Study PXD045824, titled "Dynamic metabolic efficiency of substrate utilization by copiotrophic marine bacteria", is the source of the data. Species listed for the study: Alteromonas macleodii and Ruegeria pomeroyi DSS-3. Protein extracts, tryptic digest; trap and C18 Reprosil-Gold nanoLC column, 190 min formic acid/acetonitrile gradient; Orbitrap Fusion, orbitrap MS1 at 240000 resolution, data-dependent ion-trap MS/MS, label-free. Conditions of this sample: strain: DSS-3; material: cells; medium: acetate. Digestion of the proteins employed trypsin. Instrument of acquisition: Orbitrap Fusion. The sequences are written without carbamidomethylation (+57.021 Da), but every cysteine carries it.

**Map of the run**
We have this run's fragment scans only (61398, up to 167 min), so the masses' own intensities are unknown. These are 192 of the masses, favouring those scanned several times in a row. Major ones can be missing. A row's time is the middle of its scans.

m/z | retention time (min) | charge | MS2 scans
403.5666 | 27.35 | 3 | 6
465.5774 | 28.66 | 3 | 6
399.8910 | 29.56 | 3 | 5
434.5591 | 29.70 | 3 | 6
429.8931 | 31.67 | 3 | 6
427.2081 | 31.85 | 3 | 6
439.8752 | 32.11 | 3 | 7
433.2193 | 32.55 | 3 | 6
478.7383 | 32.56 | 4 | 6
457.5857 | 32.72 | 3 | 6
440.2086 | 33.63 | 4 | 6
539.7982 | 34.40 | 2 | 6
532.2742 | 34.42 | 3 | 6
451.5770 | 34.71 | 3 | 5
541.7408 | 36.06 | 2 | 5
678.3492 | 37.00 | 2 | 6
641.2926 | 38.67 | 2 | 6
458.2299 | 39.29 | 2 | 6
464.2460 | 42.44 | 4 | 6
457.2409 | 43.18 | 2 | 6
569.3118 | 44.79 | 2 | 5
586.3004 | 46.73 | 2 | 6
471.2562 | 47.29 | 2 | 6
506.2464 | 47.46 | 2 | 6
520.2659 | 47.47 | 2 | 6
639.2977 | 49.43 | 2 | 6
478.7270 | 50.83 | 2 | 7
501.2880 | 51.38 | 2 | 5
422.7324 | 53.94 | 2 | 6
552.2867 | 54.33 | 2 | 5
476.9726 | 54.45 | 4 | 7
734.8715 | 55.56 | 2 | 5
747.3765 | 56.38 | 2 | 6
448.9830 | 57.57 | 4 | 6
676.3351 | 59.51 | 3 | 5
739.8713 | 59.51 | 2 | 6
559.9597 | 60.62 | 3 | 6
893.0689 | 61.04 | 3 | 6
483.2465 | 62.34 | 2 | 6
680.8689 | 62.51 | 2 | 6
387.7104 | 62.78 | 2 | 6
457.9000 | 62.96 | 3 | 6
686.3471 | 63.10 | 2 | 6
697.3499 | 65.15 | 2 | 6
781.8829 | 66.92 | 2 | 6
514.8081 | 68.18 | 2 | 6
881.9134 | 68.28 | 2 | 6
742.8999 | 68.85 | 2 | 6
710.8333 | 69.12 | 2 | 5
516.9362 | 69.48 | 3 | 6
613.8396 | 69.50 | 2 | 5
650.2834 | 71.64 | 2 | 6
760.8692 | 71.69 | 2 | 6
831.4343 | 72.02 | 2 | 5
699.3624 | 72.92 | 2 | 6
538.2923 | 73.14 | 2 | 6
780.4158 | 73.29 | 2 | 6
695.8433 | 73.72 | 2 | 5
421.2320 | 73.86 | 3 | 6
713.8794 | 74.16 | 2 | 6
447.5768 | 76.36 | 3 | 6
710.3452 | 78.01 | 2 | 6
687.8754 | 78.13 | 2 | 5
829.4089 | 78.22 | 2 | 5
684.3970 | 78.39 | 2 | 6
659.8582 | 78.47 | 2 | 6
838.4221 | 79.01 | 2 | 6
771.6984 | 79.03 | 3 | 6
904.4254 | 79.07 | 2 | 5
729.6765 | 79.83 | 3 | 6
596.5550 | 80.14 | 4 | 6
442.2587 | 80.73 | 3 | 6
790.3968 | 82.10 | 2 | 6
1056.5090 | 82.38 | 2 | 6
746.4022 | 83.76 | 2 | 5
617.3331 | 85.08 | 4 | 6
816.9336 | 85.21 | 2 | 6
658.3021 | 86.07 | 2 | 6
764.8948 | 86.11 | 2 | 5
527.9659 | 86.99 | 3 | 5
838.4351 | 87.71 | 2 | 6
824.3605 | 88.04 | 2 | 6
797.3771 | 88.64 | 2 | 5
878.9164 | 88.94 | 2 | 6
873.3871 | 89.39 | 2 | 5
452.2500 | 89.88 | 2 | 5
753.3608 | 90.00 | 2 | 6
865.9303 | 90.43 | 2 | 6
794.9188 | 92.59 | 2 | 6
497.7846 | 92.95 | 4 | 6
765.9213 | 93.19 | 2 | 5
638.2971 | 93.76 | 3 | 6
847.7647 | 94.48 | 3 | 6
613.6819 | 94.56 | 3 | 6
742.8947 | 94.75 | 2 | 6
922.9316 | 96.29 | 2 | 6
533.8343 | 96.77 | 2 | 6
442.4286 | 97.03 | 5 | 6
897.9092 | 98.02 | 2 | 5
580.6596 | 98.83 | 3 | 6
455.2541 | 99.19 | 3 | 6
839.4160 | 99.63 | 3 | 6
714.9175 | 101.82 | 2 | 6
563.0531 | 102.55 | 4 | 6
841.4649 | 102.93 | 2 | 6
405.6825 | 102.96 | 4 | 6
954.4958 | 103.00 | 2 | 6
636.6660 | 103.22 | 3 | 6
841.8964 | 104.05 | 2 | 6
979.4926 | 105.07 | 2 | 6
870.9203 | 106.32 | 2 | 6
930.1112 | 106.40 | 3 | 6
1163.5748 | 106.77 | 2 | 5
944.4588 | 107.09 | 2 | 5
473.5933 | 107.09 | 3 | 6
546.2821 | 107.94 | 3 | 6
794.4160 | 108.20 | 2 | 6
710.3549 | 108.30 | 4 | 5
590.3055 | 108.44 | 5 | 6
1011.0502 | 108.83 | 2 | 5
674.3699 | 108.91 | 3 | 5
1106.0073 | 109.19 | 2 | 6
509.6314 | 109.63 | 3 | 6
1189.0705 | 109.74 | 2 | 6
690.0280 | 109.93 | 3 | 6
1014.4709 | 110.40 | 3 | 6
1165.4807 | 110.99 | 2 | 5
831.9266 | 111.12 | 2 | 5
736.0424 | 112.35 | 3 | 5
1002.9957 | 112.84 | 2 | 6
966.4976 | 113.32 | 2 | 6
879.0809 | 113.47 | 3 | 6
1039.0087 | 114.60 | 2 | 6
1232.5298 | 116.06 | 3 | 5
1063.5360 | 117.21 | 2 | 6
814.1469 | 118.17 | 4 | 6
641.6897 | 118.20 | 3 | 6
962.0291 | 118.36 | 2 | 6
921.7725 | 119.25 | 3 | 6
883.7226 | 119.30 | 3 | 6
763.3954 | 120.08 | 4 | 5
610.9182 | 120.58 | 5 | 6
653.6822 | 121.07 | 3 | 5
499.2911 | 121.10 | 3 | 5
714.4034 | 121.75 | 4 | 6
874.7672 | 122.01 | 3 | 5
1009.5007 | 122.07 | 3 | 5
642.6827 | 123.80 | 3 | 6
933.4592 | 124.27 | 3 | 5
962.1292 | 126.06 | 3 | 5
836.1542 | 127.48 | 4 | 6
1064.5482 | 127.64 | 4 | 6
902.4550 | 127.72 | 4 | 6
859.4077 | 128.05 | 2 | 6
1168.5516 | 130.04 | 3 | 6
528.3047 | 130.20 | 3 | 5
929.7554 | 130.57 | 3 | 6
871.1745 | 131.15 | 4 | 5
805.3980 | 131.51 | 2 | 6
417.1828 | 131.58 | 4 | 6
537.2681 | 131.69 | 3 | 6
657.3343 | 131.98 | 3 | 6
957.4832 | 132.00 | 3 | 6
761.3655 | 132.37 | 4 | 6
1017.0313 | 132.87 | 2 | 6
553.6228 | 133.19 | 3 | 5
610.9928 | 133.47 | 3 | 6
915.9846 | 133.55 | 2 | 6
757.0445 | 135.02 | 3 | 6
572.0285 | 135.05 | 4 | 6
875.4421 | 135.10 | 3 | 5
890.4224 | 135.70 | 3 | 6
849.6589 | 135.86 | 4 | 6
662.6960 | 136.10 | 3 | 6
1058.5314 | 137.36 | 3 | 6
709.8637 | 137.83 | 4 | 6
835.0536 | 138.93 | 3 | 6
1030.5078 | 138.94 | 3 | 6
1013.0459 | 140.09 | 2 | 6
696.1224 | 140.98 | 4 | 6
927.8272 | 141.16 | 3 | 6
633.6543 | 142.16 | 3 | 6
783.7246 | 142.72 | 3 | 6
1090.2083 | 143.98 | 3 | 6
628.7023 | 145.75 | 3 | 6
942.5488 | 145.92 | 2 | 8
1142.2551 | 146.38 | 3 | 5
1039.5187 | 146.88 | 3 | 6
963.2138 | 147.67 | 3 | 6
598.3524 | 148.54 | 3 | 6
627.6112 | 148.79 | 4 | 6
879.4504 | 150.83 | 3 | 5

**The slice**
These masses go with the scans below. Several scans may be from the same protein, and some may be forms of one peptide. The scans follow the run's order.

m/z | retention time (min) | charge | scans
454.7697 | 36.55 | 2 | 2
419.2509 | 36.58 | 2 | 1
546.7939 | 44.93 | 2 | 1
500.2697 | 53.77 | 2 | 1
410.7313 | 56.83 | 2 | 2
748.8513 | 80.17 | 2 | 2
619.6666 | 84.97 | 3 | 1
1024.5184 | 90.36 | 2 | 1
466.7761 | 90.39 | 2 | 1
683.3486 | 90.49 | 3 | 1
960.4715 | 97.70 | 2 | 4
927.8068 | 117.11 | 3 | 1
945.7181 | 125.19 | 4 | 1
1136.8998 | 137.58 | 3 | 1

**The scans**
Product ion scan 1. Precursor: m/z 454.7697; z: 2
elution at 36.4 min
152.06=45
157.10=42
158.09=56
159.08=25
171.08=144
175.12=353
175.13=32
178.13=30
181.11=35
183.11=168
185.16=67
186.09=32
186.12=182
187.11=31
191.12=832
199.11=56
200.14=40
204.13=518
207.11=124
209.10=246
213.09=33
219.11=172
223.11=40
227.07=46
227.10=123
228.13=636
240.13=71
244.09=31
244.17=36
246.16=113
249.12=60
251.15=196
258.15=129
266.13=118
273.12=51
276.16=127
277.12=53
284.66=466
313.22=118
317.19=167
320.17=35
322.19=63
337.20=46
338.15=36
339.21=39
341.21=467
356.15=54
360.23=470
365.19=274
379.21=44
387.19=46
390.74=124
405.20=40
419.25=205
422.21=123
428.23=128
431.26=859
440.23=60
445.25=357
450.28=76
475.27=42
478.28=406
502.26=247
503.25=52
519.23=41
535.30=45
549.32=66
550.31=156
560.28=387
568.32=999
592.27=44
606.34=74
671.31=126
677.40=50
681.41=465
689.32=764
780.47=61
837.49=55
Candidate peptides:
- AGVIHAGVGK - secure, 99%
Peak annotations: 568.32 [y6], 431.26 [y5], 228.13 [b3], 204.13 [y2], 360.23 [y4], 341.21 [y7 2+], 284.66 [y6 2+], 681.41 [y7], 478.28 [b5], 365.19 [int HAGV], 209.10 [int HA], 419.25 [y9 2+], 251.15 [int IH], 186.12 [y2-H2O], 390.74 [y8 2+], 266.13 [int HAG], 450.28 [a5], 606.34 [b7], 549.32 [b6], 322.19 [int IHA], 780.47 [y8], 837.49 [y9], 379.21 [int IHAG], 157.10 [int GV], 200.14 [a3], 181.11 [int HA-CO], 187.11 [y2-NH3]

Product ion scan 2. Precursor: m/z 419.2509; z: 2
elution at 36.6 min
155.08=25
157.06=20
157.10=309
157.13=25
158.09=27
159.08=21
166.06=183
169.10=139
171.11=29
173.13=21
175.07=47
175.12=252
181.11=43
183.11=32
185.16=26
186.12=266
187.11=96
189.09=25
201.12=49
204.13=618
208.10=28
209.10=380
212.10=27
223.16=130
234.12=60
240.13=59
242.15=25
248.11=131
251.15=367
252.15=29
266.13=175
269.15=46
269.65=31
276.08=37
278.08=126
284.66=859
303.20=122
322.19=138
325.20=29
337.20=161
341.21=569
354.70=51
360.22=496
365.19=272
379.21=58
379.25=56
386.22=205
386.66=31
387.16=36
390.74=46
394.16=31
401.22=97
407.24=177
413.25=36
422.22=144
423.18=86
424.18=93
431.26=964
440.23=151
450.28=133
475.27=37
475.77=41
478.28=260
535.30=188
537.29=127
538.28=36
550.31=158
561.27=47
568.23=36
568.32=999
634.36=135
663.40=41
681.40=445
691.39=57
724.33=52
Relative to scan 1, this peptide measures about 71.04 Da lighter. The peaks in common include scan 1's y2, y4, y5, y6, y6 2+, y7, y7 2+ and y8 2+. Shifted by that mass: that scan's b3 to 157.10 (b2 here), b5 to 407.24 (b4 here), b6 to 478.28 (b5 here), b7 to 535.30 (b6 here).
Candidate peptides:
- GVIHAGVGK - secure, 99%
Peak annotations: 568.32 [y6], 431.26 [y5], 284.66 [y6 2+], 204.13 [y2], 341.21 [y7 2+], 360.22 [y4], 681.40 [y7], 209.10 [int HA], 251.15 [int IH], 157.10 [b2], 365.19 [int HAGV], 186.12 [y2-H2O], 478.28 [b5], 535.30 [b6], 407.24 [b4], 266.13 [int HAG], 322.19 [int IHA], 634.36 [b7], 450.28 [a5], 223.16 [int IH-CO], 303.20 [y3], 187.11 [y2-NH3], 379.21 [int IHAG], 691.39 [b8], 379.25 [a4], 390.74 [y8 2+], 181.11 [int HA-CO], 663.40 [a8]

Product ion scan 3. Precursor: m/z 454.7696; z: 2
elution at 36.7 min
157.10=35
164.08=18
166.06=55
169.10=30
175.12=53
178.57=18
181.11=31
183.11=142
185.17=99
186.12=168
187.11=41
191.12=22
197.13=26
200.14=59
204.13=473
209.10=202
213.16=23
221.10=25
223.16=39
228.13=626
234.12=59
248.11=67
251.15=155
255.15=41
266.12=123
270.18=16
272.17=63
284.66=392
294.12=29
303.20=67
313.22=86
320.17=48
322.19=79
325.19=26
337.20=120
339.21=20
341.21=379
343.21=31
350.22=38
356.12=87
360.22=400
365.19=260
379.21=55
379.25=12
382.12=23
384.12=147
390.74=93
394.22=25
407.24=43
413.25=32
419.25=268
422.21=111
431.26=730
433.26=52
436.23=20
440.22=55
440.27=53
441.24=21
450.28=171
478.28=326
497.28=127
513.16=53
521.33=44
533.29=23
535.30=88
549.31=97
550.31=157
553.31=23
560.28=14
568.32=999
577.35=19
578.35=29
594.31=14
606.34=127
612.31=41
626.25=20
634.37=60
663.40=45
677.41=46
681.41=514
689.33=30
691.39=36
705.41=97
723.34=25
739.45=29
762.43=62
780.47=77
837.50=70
Same precursor as scan 1 and at about the same time. Recurring here: scan 1's y6, y6 2+, y7, y7 2+, y8, y8 2+, y9 and y9 2+.
Candidate peptides:
- AGVIHAGVGK - secure, 99%
Peak annotations: 568.32 [y6], 431.26 [y5], 228.13 [b3], 681.41 [y7], 204.13 [y2], 360.22 [y4], 284.66 [y6 2+], 341.21 [y7 2+], 478.28 [b5], 419.25 [y9 2+], 365.19 [int HAGV], 209.10 [int HA], 450.28 [a5], 186.12 [y2-H2O], 251.15 [int IH], 606.34 [b7], 266.12 [int HAG], 185.17 [int VI-CO], 549.31 [b6], 705.41 [b8], 390.74 [y8 2+], 322.19 [int IHA], 780.47 [y8], 837.50 [y9], 303.20 [y3], 762.43 [b9], 200.14 [a3], 379.21 [int IHAG], 677.41 [a8], 407.24 [int GVIH], 187.11 [y2-NH3], 223.16 [int IH-CO], 350.22 [int VIH], 157.10 [int GV], 181.11 [int HA-CO], 578.35 [a7], 213.16 [int VI], 270.18 [int GVI]

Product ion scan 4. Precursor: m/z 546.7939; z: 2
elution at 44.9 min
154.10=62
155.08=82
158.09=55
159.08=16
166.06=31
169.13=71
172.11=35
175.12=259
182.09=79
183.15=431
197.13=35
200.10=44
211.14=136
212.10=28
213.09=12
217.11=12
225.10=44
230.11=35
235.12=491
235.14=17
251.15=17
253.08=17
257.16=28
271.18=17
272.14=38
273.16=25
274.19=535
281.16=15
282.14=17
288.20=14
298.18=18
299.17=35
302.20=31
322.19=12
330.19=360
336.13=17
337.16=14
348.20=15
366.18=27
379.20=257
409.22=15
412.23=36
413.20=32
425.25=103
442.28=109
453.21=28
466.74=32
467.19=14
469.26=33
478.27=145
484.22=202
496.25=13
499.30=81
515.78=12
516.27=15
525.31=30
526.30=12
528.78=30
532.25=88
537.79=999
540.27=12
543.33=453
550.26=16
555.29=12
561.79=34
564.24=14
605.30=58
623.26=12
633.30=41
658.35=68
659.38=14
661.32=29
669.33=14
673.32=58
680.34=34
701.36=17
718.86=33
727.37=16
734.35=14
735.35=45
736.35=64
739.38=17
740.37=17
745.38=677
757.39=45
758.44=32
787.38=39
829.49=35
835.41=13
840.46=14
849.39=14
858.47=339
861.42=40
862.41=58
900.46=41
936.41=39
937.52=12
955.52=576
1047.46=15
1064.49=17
Candidate peptides:
- HPISDTPGLR - secure, 99%
Peak annotations: 537.79 [parent-H2O 2+], 745.38 [y7], 955.52 [y9], 235.12 [b2], 543.33 [y5], 183.15 [int PI-CO], 330.19 [b3-H2O], 858.47 [y8], 175.12 [y1], 478.27 [y9 2+], 211.14 [int PI], 442.28 [y4], 425.25 [y4-NH3], 532.25 [b5-H2O], 155.08 [int PG], 658.35 [y6], 158.09 [y1-NH3], 900.46 [b9-H2O], 633.30 [b6-H2O], 787.38 [b8-H2O], 469.26 [y9-H2O 2+], 413.20 [int PISD], 525.31 [y5-H2O], 298.18 [int PIS], 271.18 [y2-NH3], 727.37 [y7-H2O], 550.26 [b5], 348.20 [b3], 288.20 [y2], 840.46 [y8-H2O], 526.30 [y5-NH3], 217.11 [b2-H2O], 937.52 [y9-H2O]

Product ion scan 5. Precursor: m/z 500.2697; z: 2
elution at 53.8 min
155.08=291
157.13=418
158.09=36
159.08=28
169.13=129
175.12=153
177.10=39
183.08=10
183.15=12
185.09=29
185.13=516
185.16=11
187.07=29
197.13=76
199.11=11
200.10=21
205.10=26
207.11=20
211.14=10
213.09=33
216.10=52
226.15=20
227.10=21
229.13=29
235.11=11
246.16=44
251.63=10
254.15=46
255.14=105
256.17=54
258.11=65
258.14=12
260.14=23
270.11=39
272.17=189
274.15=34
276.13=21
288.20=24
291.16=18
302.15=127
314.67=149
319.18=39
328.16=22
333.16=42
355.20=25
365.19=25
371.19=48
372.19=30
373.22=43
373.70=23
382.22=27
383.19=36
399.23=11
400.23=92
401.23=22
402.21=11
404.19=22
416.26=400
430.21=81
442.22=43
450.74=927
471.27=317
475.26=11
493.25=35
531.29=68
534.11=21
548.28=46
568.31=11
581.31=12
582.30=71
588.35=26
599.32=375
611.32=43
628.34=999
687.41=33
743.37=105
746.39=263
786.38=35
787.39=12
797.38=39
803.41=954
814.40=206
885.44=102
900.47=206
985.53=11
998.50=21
Candidate peptides:
- VPGFQAQPR - secure, 99%
Peak annotations: 803.41 [y7], 450.74 [y8 2+], 599.32 [y5], 471.27 [y4], 155.08 [int PG], 746.39 [y6], 900.47 [y8], 272.17 [y2], 175.12 [y1], 169.13 [a2], 302.15 [int PGF], 255.14 [y2-NH3], 400.23 [y3], 430.21 [int PGFQ], 197.13 [b2], 582.30 [b6-H2O], 254.15 [b3], 442.22 [y8-NH3 2+], 333.16 [int GFQ], 177.10 [int GF-CO], 158.09 [y1-NH3], 382.22 [y3-H2O], 205.10 [int GF], 365.19 [y6-NH3 2+], 373.70 [y6 2+], 328.16 [int QAQ], 404.19 [int GFQA], 276.13 [int FQ], 200.10 [int QA], 226.15 [a3], 402.21 [y7 2+]

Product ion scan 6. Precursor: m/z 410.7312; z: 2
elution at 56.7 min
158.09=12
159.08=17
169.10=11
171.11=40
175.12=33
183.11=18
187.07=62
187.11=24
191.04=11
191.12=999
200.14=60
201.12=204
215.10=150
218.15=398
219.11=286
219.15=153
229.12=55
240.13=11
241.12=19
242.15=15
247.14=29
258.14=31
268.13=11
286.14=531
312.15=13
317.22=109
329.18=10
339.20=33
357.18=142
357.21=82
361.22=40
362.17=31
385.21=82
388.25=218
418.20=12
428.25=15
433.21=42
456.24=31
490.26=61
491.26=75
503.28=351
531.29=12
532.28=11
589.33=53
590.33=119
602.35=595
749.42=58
Candidate peptides:
- AFVDAVAK - secure, 99%
Peak annotations: 191.12 [a2], 602.35 [y6], 286.14 [int VDA], 218.15 [y2], 503.28 [y5], 219.11 [b2], 388.25 [y4], 201.12 [y2-NH3], 219.15 [int FV-CO], 215.10 [int VD], 357.18 [int DAVA], 317.22 [y3], 385.21 [int VDAV], 187.07 [int DA], 200.14 [y2-H2O], 749.42 [y7], 433.21 [b4], 171.11 [int AV], 362.17 [int FVD], 247.14 [int FV], 187.11 [int VD-CO], 159.08 [int DA-CO], 242.15 [int AVA]

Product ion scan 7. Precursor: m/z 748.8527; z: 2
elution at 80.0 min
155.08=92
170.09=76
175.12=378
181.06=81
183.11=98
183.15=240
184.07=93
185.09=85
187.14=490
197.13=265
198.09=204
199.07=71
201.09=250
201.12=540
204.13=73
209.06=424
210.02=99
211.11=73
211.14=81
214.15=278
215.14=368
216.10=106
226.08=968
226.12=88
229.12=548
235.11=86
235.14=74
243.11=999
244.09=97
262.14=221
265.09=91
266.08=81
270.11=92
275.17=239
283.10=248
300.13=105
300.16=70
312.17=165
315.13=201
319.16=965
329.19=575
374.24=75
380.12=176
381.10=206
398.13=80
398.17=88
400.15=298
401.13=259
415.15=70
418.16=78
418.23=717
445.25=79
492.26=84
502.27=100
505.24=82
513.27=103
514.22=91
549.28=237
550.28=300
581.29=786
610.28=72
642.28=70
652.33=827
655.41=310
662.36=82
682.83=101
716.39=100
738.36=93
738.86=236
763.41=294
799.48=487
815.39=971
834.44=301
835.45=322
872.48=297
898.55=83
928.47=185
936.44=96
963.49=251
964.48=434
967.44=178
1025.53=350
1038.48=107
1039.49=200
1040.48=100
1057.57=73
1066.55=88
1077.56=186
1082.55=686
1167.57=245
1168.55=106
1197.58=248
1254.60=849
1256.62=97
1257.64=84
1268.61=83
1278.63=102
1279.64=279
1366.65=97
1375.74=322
Candidate peptides:
- NQGDGPIYAYVGDK - secure, 99%
Peak annotations: 243.11 [b2], 815.39 [y7], 226.08 [b2-NH3], 319.16 [y3], 1254.60 [y12], 652.33 [y6], 581.29 [y5], 418.23 [y4], 1082.55 [y10], 1025.53 [y9], 1197.58 [y11], 283.10 [b3-NH3], 262.14 [y2], 928.47 [y8], 300.13 [b3], 513.27 [y9 2+], 682.83 [y13-H2O 2+], 270.11 [int DGP], 398.17 [int YAY], 398.13 [b4-NH3], 445.25 [int PIYA], 415.15 [b4]
Probably co-isolated: QSSDIEATLGYPGR (2+, m/z 747.36): 175.12 [y1], 216.10 [b2], 329.19 [y3], 492.26 [y4], 549.28 [y5], 662.36 [y6], 763.41 [y7], 834.44 [y8], 963.49 [y9], 1278.63 [y12]

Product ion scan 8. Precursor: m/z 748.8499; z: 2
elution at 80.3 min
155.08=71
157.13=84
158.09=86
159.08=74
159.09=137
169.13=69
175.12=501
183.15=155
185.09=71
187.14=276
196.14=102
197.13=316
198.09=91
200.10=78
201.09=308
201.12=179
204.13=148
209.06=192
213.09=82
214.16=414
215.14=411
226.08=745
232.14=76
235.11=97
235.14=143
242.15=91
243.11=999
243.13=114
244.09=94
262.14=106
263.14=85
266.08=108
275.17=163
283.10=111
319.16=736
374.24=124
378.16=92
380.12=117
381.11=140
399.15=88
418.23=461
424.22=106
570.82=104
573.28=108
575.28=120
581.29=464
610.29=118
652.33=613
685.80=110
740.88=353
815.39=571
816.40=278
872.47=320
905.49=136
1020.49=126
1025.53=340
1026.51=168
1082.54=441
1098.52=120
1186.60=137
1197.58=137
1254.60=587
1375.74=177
Same precursor as scan 7 and at about the same time. Recurring here: scan 7's y4, y5, y6, y7, y9, y10, y11 and y12.
Candidate peptides:
- NQGDGPIYAYVGDK - probable, 90%
Peak annotations: 243.11 [b2], 226.08 [b2-NH3], 319.16 [y3], 652.33 [y6], 1254.60 [y12], 815.39 [y7], 581.29 [y5], 418.23 [y4], 1082.54 [y10], 1025.53 [y9], 235.14 [int YV-CO], 1197.58 [y11], 283.10 [b3-NH3], 262.14 [y2], 235.11 [int YA], 263.14 [int YV], 155.08 [int GP]

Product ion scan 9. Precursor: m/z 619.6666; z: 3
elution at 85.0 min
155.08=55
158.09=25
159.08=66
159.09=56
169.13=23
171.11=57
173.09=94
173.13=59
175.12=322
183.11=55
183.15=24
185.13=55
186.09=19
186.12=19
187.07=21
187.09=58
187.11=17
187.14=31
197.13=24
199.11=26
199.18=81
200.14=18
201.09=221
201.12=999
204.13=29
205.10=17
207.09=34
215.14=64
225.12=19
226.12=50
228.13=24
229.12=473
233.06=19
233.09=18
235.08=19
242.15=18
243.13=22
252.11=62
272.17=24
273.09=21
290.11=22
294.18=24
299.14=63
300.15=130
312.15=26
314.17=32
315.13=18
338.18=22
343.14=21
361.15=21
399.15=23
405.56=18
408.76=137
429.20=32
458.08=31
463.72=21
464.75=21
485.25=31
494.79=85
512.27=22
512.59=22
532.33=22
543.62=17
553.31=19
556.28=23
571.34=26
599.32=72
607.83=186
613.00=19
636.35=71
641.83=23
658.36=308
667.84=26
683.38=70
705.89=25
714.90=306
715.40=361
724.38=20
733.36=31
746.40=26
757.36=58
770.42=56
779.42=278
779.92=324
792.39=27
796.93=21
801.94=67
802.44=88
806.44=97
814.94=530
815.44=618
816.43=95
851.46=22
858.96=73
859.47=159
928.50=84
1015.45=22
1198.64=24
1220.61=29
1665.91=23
Candidate peptides:
- DLAELTPEGDRKPFLR - secure, 99%
Peak annotations: 201.12 [a2], 815.44 [y14 2+ iso1], 814.94 [y14 2+], 229.12 [b2], 715.40 [y12 2+ iso1], 779.92 [y13 2+ iso1], 175.12 [y1], 658.36 [y11 2+], 714.90 [y12 2+], 779.42 [y13 2+], 201.09 [int AE], 607.83 [y10 2+], 408.76 [y6 2+], 300.15 [b3], 806.44 [y14-NH3 2+], 173.09 [int AE-CO], 494.79 [y8 2+], 599.32 [y10-NH3 2+], 159.08 [int EG-CO], 215.14 [int LT], 171.11 [int TP-CO], 770.42 [y13-H2O 2+], 185.13 [int LA], 314.17 [int LAE], 429.20 [b4], 187.14 [int LT-CO], 199.11 [int TP], 158.09 [y1-NH3], 705.89 [y12-H2O 2+], 197.13 [int LT-H2O], 399.15 [int PEGD], 532.33 [y4], 243.13 [int EL], 187.07 [int EG], 225.12 [int EL-H2O]

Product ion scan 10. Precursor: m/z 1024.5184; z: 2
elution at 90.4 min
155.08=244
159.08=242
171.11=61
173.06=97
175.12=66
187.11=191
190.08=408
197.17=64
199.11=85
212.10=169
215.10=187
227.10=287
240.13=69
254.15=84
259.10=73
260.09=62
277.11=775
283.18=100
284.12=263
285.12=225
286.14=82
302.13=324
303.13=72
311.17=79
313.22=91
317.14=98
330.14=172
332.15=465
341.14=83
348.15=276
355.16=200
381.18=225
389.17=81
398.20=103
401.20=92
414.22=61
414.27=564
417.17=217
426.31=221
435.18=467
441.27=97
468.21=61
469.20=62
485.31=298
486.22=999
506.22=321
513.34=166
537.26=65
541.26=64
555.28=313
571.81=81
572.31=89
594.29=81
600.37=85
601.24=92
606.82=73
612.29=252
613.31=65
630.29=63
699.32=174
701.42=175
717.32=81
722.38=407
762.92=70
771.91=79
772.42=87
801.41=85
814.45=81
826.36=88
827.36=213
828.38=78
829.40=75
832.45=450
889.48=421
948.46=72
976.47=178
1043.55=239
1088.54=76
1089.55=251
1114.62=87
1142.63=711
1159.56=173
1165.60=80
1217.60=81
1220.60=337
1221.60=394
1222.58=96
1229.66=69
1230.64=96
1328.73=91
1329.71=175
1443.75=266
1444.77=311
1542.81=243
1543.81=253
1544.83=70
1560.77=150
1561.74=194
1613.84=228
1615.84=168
Candidate peptides:
- KIALSSTMGPGVSVDVASASGN - uncertain, 50%
- KIAISSTMGPGVSVDVASASGN - uncertain, 50%
The sequence fits with Ile and with Leu.
Peak annotations (first sequence): 277.11 [y3], 1142.63 [b12], 435.18 [y5], 832.45 [b8], 889.48 [b9], 190.08 [y2], 722.38 [b15 2+], 302.13 [int SVD], 506.22 [y6], 555.28 [int PGVSVD], 1444.77 [b15 iso1], 348.15 [y4], 1443.75 [b15], 284.12 [int SVD-H2O], 1543.81 [b16 iso1], 1542.81 [b16], 1043.55 [b11], 1613.84 [b17], 426.31 [b4], 417.17 [y5-H2O], 701.42 [b7], 1159.56 [y13], 330.14 [y4-H2O], 212.10 [int GPG], 513.34 [b5], 317.14 [int ASAS], 173.06 [y2-NH3], 401.20 [int VSVD], 313.22 [b3], 1328.73 [b14], 572.31 [b12 2+ iso1], 772.42 [b16 2+ iso1], 1114.62 [a12], 600.37 [b6], 254.15 [int PGV], 286.14 [int DVA], 814.45 [b8-H2O], 571.81 [b12 2+], 771.91 [b16 2+], 311.17 [int GPGV], 259.10 [y3-H2O], 606.82 [b13-NH3 2+], 303.13 [int SASG], 762.92 [b16-H2O 2+], 1229.66 [b13], 260.09 [y3-NH3]
Probably co-isolated: LYAQGTGHFLMPQDPGPES (2+, m/z 1022.97): 332.15 [y3], 389.17 [y4], 486.22 [y5], 601.24 [y6], 826.36 [y8]

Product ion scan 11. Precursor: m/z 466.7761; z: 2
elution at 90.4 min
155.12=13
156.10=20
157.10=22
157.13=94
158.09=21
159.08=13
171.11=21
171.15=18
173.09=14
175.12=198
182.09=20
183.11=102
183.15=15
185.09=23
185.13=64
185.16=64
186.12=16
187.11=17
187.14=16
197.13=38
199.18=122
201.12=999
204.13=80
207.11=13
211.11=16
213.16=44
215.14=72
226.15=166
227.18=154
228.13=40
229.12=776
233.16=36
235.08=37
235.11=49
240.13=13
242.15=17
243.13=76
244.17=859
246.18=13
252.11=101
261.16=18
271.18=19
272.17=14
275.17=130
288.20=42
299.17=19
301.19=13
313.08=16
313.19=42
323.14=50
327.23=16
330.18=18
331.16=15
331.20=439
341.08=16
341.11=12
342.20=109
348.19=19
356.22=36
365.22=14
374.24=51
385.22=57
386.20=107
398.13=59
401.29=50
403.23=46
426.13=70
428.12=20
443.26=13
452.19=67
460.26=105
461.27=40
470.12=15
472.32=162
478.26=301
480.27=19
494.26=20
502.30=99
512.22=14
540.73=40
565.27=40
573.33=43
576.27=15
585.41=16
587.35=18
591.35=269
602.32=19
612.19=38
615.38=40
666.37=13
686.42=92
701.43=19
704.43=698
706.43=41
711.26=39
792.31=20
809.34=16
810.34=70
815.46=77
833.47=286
Candidate peptides:
- VELLFSPK - secure, 99%
Peak annotations: 201.12 [a2], 244.17 [y2], 229.12 [b2], 704.43 [y6], 331.20 [y3], 478.26 [y4], 833.47 [y7], 591.35 [y5], 226.15 [y2-H2O], 227.18 [int LL], 199.18 [int LL-CO], 342.20 [b3], 460.26 [y4-H2O], 686.42 [y6-H2O], 815.46 [y7-H2O], 243.13 [int EL], 215.14 [int EL-CO], 374.24 [int LLF], 235.11 [int FS], 573.33 [y5-H2O], 313.19 [y3-H2O], 356.22 [int ELL], 233.16 [int LF-CO], 185.09 [int SP], 157.10 [int SP-CO], 348.19 [int LFS], 330.18 [int LFS-H2O], 261.16 [int LF], 211.11 [b2-H2O], 207.11 [int FS-CO]
Probably co-isolated: NHAEIEDIALLR (3+, m/z 465.25): 175.12 [y1], 252.11 [b2], 288.20 [y2], 323.14 [b3], 401.29 [y3], 452.19 [b4], 472.32 [y4], 565.27 [b5], 585.41 [y5], 809.34 [b7]

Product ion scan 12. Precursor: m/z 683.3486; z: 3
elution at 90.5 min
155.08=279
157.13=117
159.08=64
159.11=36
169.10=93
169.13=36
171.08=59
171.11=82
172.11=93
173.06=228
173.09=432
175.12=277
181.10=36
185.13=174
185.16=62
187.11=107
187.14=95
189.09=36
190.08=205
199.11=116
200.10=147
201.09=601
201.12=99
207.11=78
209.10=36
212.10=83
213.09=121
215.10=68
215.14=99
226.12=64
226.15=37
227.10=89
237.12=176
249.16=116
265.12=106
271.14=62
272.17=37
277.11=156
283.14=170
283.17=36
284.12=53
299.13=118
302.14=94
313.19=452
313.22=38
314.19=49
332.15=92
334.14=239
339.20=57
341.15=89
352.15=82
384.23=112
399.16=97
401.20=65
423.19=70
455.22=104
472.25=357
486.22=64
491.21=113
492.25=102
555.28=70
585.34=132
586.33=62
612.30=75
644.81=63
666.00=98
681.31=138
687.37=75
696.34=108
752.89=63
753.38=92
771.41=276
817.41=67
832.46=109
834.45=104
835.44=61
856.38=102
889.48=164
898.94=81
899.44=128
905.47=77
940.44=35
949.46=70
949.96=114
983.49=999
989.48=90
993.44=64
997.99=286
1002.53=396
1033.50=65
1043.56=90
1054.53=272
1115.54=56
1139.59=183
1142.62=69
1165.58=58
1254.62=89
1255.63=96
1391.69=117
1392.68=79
Candidate peptides:
- KIALSSTMGPGVSVDVASASGN - uncertain, 45%
- KIAISSTMGPGVSVDVASASGN - uncertain, 45%
The sequence fits with Ile and with Leu.
Peak annotations (first sequence): 173.06 [y2-NH3], 190.08 [y2], 889.48 [b9], 277.11 [y3], 832.46 [b8], 1043.56 [b11], 1142.62 [b12], 313.22 [b3]
Probably co-isolated: AEISTYAPTYEIHDHPAFTNSPLR (4+, m/z 683.33): 175.12 [y1], 201.09 [b2], 401.20 [b4], 586.33 [y5], 1002.53 [y9], 1139.59 [y10], 1254.62 [y11]

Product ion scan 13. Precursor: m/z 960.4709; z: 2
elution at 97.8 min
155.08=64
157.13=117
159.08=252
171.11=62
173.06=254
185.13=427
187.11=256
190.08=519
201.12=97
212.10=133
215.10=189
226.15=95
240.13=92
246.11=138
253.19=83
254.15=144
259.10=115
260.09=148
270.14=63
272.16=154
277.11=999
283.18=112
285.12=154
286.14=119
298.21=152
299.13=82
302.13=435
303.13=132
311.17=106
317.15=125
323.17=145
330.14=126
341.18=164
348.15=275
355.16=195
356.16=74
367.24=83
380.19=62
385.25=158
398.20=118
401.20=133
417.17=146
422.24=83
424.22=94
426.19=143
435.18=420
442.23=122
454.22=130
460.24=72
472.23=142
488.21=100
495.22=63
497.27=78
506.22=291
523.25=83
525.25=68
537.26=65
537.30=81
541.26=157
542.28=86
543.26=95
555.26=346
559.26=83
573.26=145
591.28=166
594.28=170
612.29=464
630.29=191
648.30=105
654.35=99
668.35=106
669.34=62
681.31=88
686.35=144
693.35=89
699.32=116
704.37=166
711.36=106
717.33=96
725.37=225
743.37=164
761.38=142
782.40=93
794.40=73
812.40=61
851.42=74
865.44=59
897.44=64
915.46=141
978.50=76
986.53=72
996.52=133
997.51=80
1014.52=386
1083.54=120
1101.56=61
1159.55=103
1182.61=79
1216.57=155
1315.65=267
Candidate peptides:
- IALSSTMGPGVSVDVASASGN - uncertain, 50%
- IAISSTMGPGVSVDVASASGN - uncertain, 50%
The sequence fits with Ile and with Leu.
Peak annotations (first sequence): 277.11 [y3], 190.08 [y2], 302.13 [int SVD], 185.13 [b2], 435.18 [y5], 1014.52 [b11], 506.22 [y6], 348.15 [y4], 1315.65 [b14], 187.11 [int VS], 173.06 [y2-NH3], 159.08 [int AS], 215.10 [int VD], 704.37 [b7], 743.37 [b8-H2O], 341.18 [int PGVS], 385.25 [b4], 1216.57 [y14], 272.16 [int ALS], 298.21 [b3], 260.09 [y3-NH3], 417.17 [y5-H2O], 686.35 [b7-H2O], 254.15 [int PGV], 761.38 [b8], 915.46 [b10], 246.11 [int SAS], 212.10 [int GPG], 996.52 [b11-H2O], 401.20 [int VSVD], 303.13 [int SASG], 330.14 [y4-H2O], 317.15 [int ASAS], 1083.54 [b12-H2O], 286.14 [int DVA], 157.13 [a2], 259.10 [y3-H2O], 311.17 [int GPGV], 1159.55 [y13], 488.21 [y6-H2O], 201.12 [int LS], 367.24 [b4-H2O], 1182.61 [b13-H2O], 986.53 [a11], 155.08 [int GP], 897.44 [b10-H2O], 171.11 [int VA], 1101.56 [b12]

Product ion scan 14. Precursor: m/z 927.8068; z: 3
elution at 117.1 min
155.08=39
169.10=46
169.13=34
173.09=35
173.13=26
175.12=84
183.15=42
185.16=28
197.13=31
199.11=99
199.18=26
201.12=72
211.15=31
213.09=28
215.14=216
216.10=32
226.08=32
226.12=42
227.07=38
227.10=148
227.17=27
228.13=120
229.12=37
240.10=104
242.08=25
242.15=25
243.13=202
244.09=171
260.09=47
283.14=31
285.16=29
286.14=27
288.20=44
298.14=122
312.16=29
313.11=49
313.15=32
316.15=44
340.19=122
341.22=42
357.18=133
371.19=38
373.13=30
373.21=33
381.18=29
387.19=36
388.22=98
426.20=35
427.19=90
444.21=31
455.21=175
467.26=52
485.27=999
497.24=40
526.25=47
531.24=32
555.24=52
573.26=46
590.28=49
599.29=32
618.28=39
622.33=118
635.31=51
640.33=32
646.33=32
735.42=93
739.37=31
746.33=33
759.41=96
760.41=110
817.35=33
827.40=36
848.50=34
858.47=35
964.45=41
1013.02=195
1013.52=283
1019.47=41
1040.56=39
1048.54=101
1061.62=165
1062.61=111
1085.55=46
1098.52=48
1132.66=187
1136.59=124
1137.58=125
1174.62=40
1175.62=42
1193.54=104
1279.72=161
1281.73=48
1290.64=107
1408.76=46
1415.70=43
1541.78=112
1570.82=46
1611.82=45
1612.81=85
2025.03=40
Candidate peptides:
- LEQDSIAPELDYQFAGGVILHPPSGK - secure, 99%
Peak annotations: 485.27 [y5], 1013.52 [y19 2+ iso1], 215.14 [a2], 243.13 [b2], 1013.02 [y19 2+], 1132.66 [y12], 455.21 [int PELD], 1061.62 [y11], 1279.72 [y13], 340.19 [int PEL], 298.14 [int APE], 622.33 [y6], 1048.54 [y20 2+], 388.22 [y4], 735.42 [y7], 467.26 [y5-H2O], 555.24 [b5-H2O], 573.26 [b5], 1570.82 [y15], 316.15 [int DSI], 2025.03 [y19], 618.28 [int PELDY], 371.19 [b3], 387.19 [int DSIA], 848.50 [y8], 746.33 [int PELDYQ], 739.37 [b7-H2O], 444.21 [int QDSI], 373.13 [int EQD], 285.16 [int AGGV]

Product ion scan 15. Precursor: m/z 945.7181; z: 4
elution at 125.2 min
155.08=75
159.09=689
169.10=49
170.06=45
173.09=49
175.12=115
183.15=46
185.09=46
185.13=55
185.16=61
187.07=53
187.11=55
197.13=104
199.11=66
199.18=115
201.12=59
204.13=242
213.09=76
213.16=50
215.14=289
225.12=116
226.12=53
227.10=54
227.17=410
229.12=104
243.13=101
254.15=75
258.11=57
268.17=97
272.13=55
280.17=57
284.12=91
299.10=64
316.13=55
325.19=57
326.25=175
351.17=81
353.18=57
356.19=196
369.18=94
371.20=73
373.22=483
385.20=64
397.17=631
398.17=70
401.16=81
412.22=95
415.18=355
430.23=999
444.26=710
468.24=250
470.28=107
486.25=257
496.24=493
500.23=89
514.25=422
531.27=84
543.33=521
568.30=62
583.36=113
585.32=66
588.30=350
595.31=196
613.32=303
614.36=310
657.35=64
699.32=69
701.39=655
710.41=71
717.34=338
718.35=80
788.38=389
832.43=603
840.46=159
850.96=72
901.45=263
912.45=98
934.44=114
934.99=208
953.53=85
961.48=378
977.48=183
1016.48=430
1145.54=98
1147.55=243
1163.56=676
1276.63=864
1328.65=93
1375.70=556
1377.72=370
Candidate peptides:
- ILVWAGEALTDQGN(deam)DSPRPISGSPGLWEMSAVAPTR - uncertain, 60%
- ILVWAGEALTDQ(deam)GNDSPRPISGSPGLWEMSAVAPTR - outside chance, 15%
- ILVWAGEALTDQGNDSPRPISGSPGLWEMSAVAPTR via the M+1 peak - outside chance, 10%
Deamidation and a 13C precursor both add about 1 Da.
Peak annotations (first sequence): 444.26 [y4], 159.09 [imm(W)], 701.39 [y7], 832.43 [y8], 543.33 [y5], 373.22 [y3], 227.17 [b2], 961.48 [y9], 614.36 [y6], 1147.55 [y10], 356.19 [y3-NH3], 326.25 [b3], 840.46 [b8], 199.18 [a2], 175.12 [y1], 583.36 [b5], 470.28 [int LVWA], 268.17 [int PGL]

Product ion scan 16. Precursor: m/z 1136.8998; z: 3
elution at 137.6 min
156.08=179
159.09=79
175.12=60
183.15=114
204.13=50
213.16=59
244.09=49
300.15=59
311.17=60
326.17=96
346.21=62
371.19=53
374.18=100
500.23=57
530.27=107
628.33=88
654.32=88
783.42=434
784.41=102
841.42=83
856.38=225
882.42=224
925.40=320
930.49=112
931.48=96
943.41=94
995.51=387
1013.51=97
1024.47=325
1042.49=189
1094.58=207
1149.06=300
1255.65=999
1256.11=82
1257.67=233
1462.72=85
Candidate peptides:
- IVAGELEEATVPPTWTASDSVPIDFPGVGVFAH - probable, 90%
Peak annotations: 1255.65 [y12], 783.42 [y8], 995.51 [b10-H2O], 1149.06 [y22 2+], 1094.58 [b11-H2O], 156.08 [y1], 930.49 [y9], 530.27 [y5], 374.18 [y3], 1013.51 [b10], 326.17 [int PID], 654.32 [int PPTWTA], 628.33 [y12 2+], 841.42 [b8], 159.09 [imm(W)], 311.17 [int PGVG], 213.16 [b2], 300.15 [int GEL], 371.19 [int AGEL]

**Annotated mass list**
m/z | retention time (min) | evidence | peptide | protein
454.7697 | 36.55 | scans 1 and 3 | AGVIHAGVGK | rplA
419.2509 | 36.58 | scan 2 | GVIHAGVGK | rplA
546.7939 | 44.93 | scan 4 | HPISDTPGLR | Uncharacterized protein (Q5LR86)
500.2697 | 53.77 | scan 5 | VPGFQAQPR | Uncharacterized protein (Q5LR86)
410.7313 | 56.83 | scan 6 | AFVDAVAK | rplA
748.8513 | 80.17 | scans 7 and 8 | NQGDGPIYAYVGDK | Uncharacterized protein (Q5LR86)
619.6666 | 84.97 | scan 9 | DLAELTPEGDRKPFLR | Uncharacterized protein (Q5LR86)
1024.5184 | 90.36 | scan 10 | KIALSSTMGPGVSVDVASASGN (I or L uncertain) | rplA
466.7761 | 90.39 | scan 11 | VELLFSPK | Uncharacterized protein (Q5LR86)
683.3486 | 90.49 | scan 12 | KIALSSTMGPGVSVDVASASGN (I or L uncertain) | rplA
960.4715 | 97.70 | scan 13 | IALSSTMGPGVSVDVASASGN (I or L uncertain) | rplA
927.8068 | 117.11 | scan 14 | LEQDSIAPELDYQFAGGVILHPPSGK | Uncharacterized protein (Q5LR86)
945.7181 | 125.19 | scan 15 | ILVWAGEALTDQGN(deam)DSPRPISGSPGLWEMSAVAPTR (uncertain) | Uncharacterized protein (Q5LR86)
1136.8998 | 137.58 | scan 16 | IVAGELEEATVPPTWTASDSVPIDFPGVGVFAH | Uncharacterized protein (Q5LR86)

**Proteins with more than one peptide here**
- Scans 1, 2, 3, 6, 10, 12 and 13: 5 peptides of Large ribosomal subunit protein uL1 (rplA, Q5LMQ0). These scans cover residues 168-177, 191-198 and 211-232 of its 232 residues.
- Scans 4, 5, 7, 8, 9, 11, 14, 15 and 16: 8 peptides of Uncharacterized protein (SPO2243, Q5LR86). These scans cover residues 160-169, 189-202, 206-238, 298-368, 405-420 and 456-463 of its 524 residues.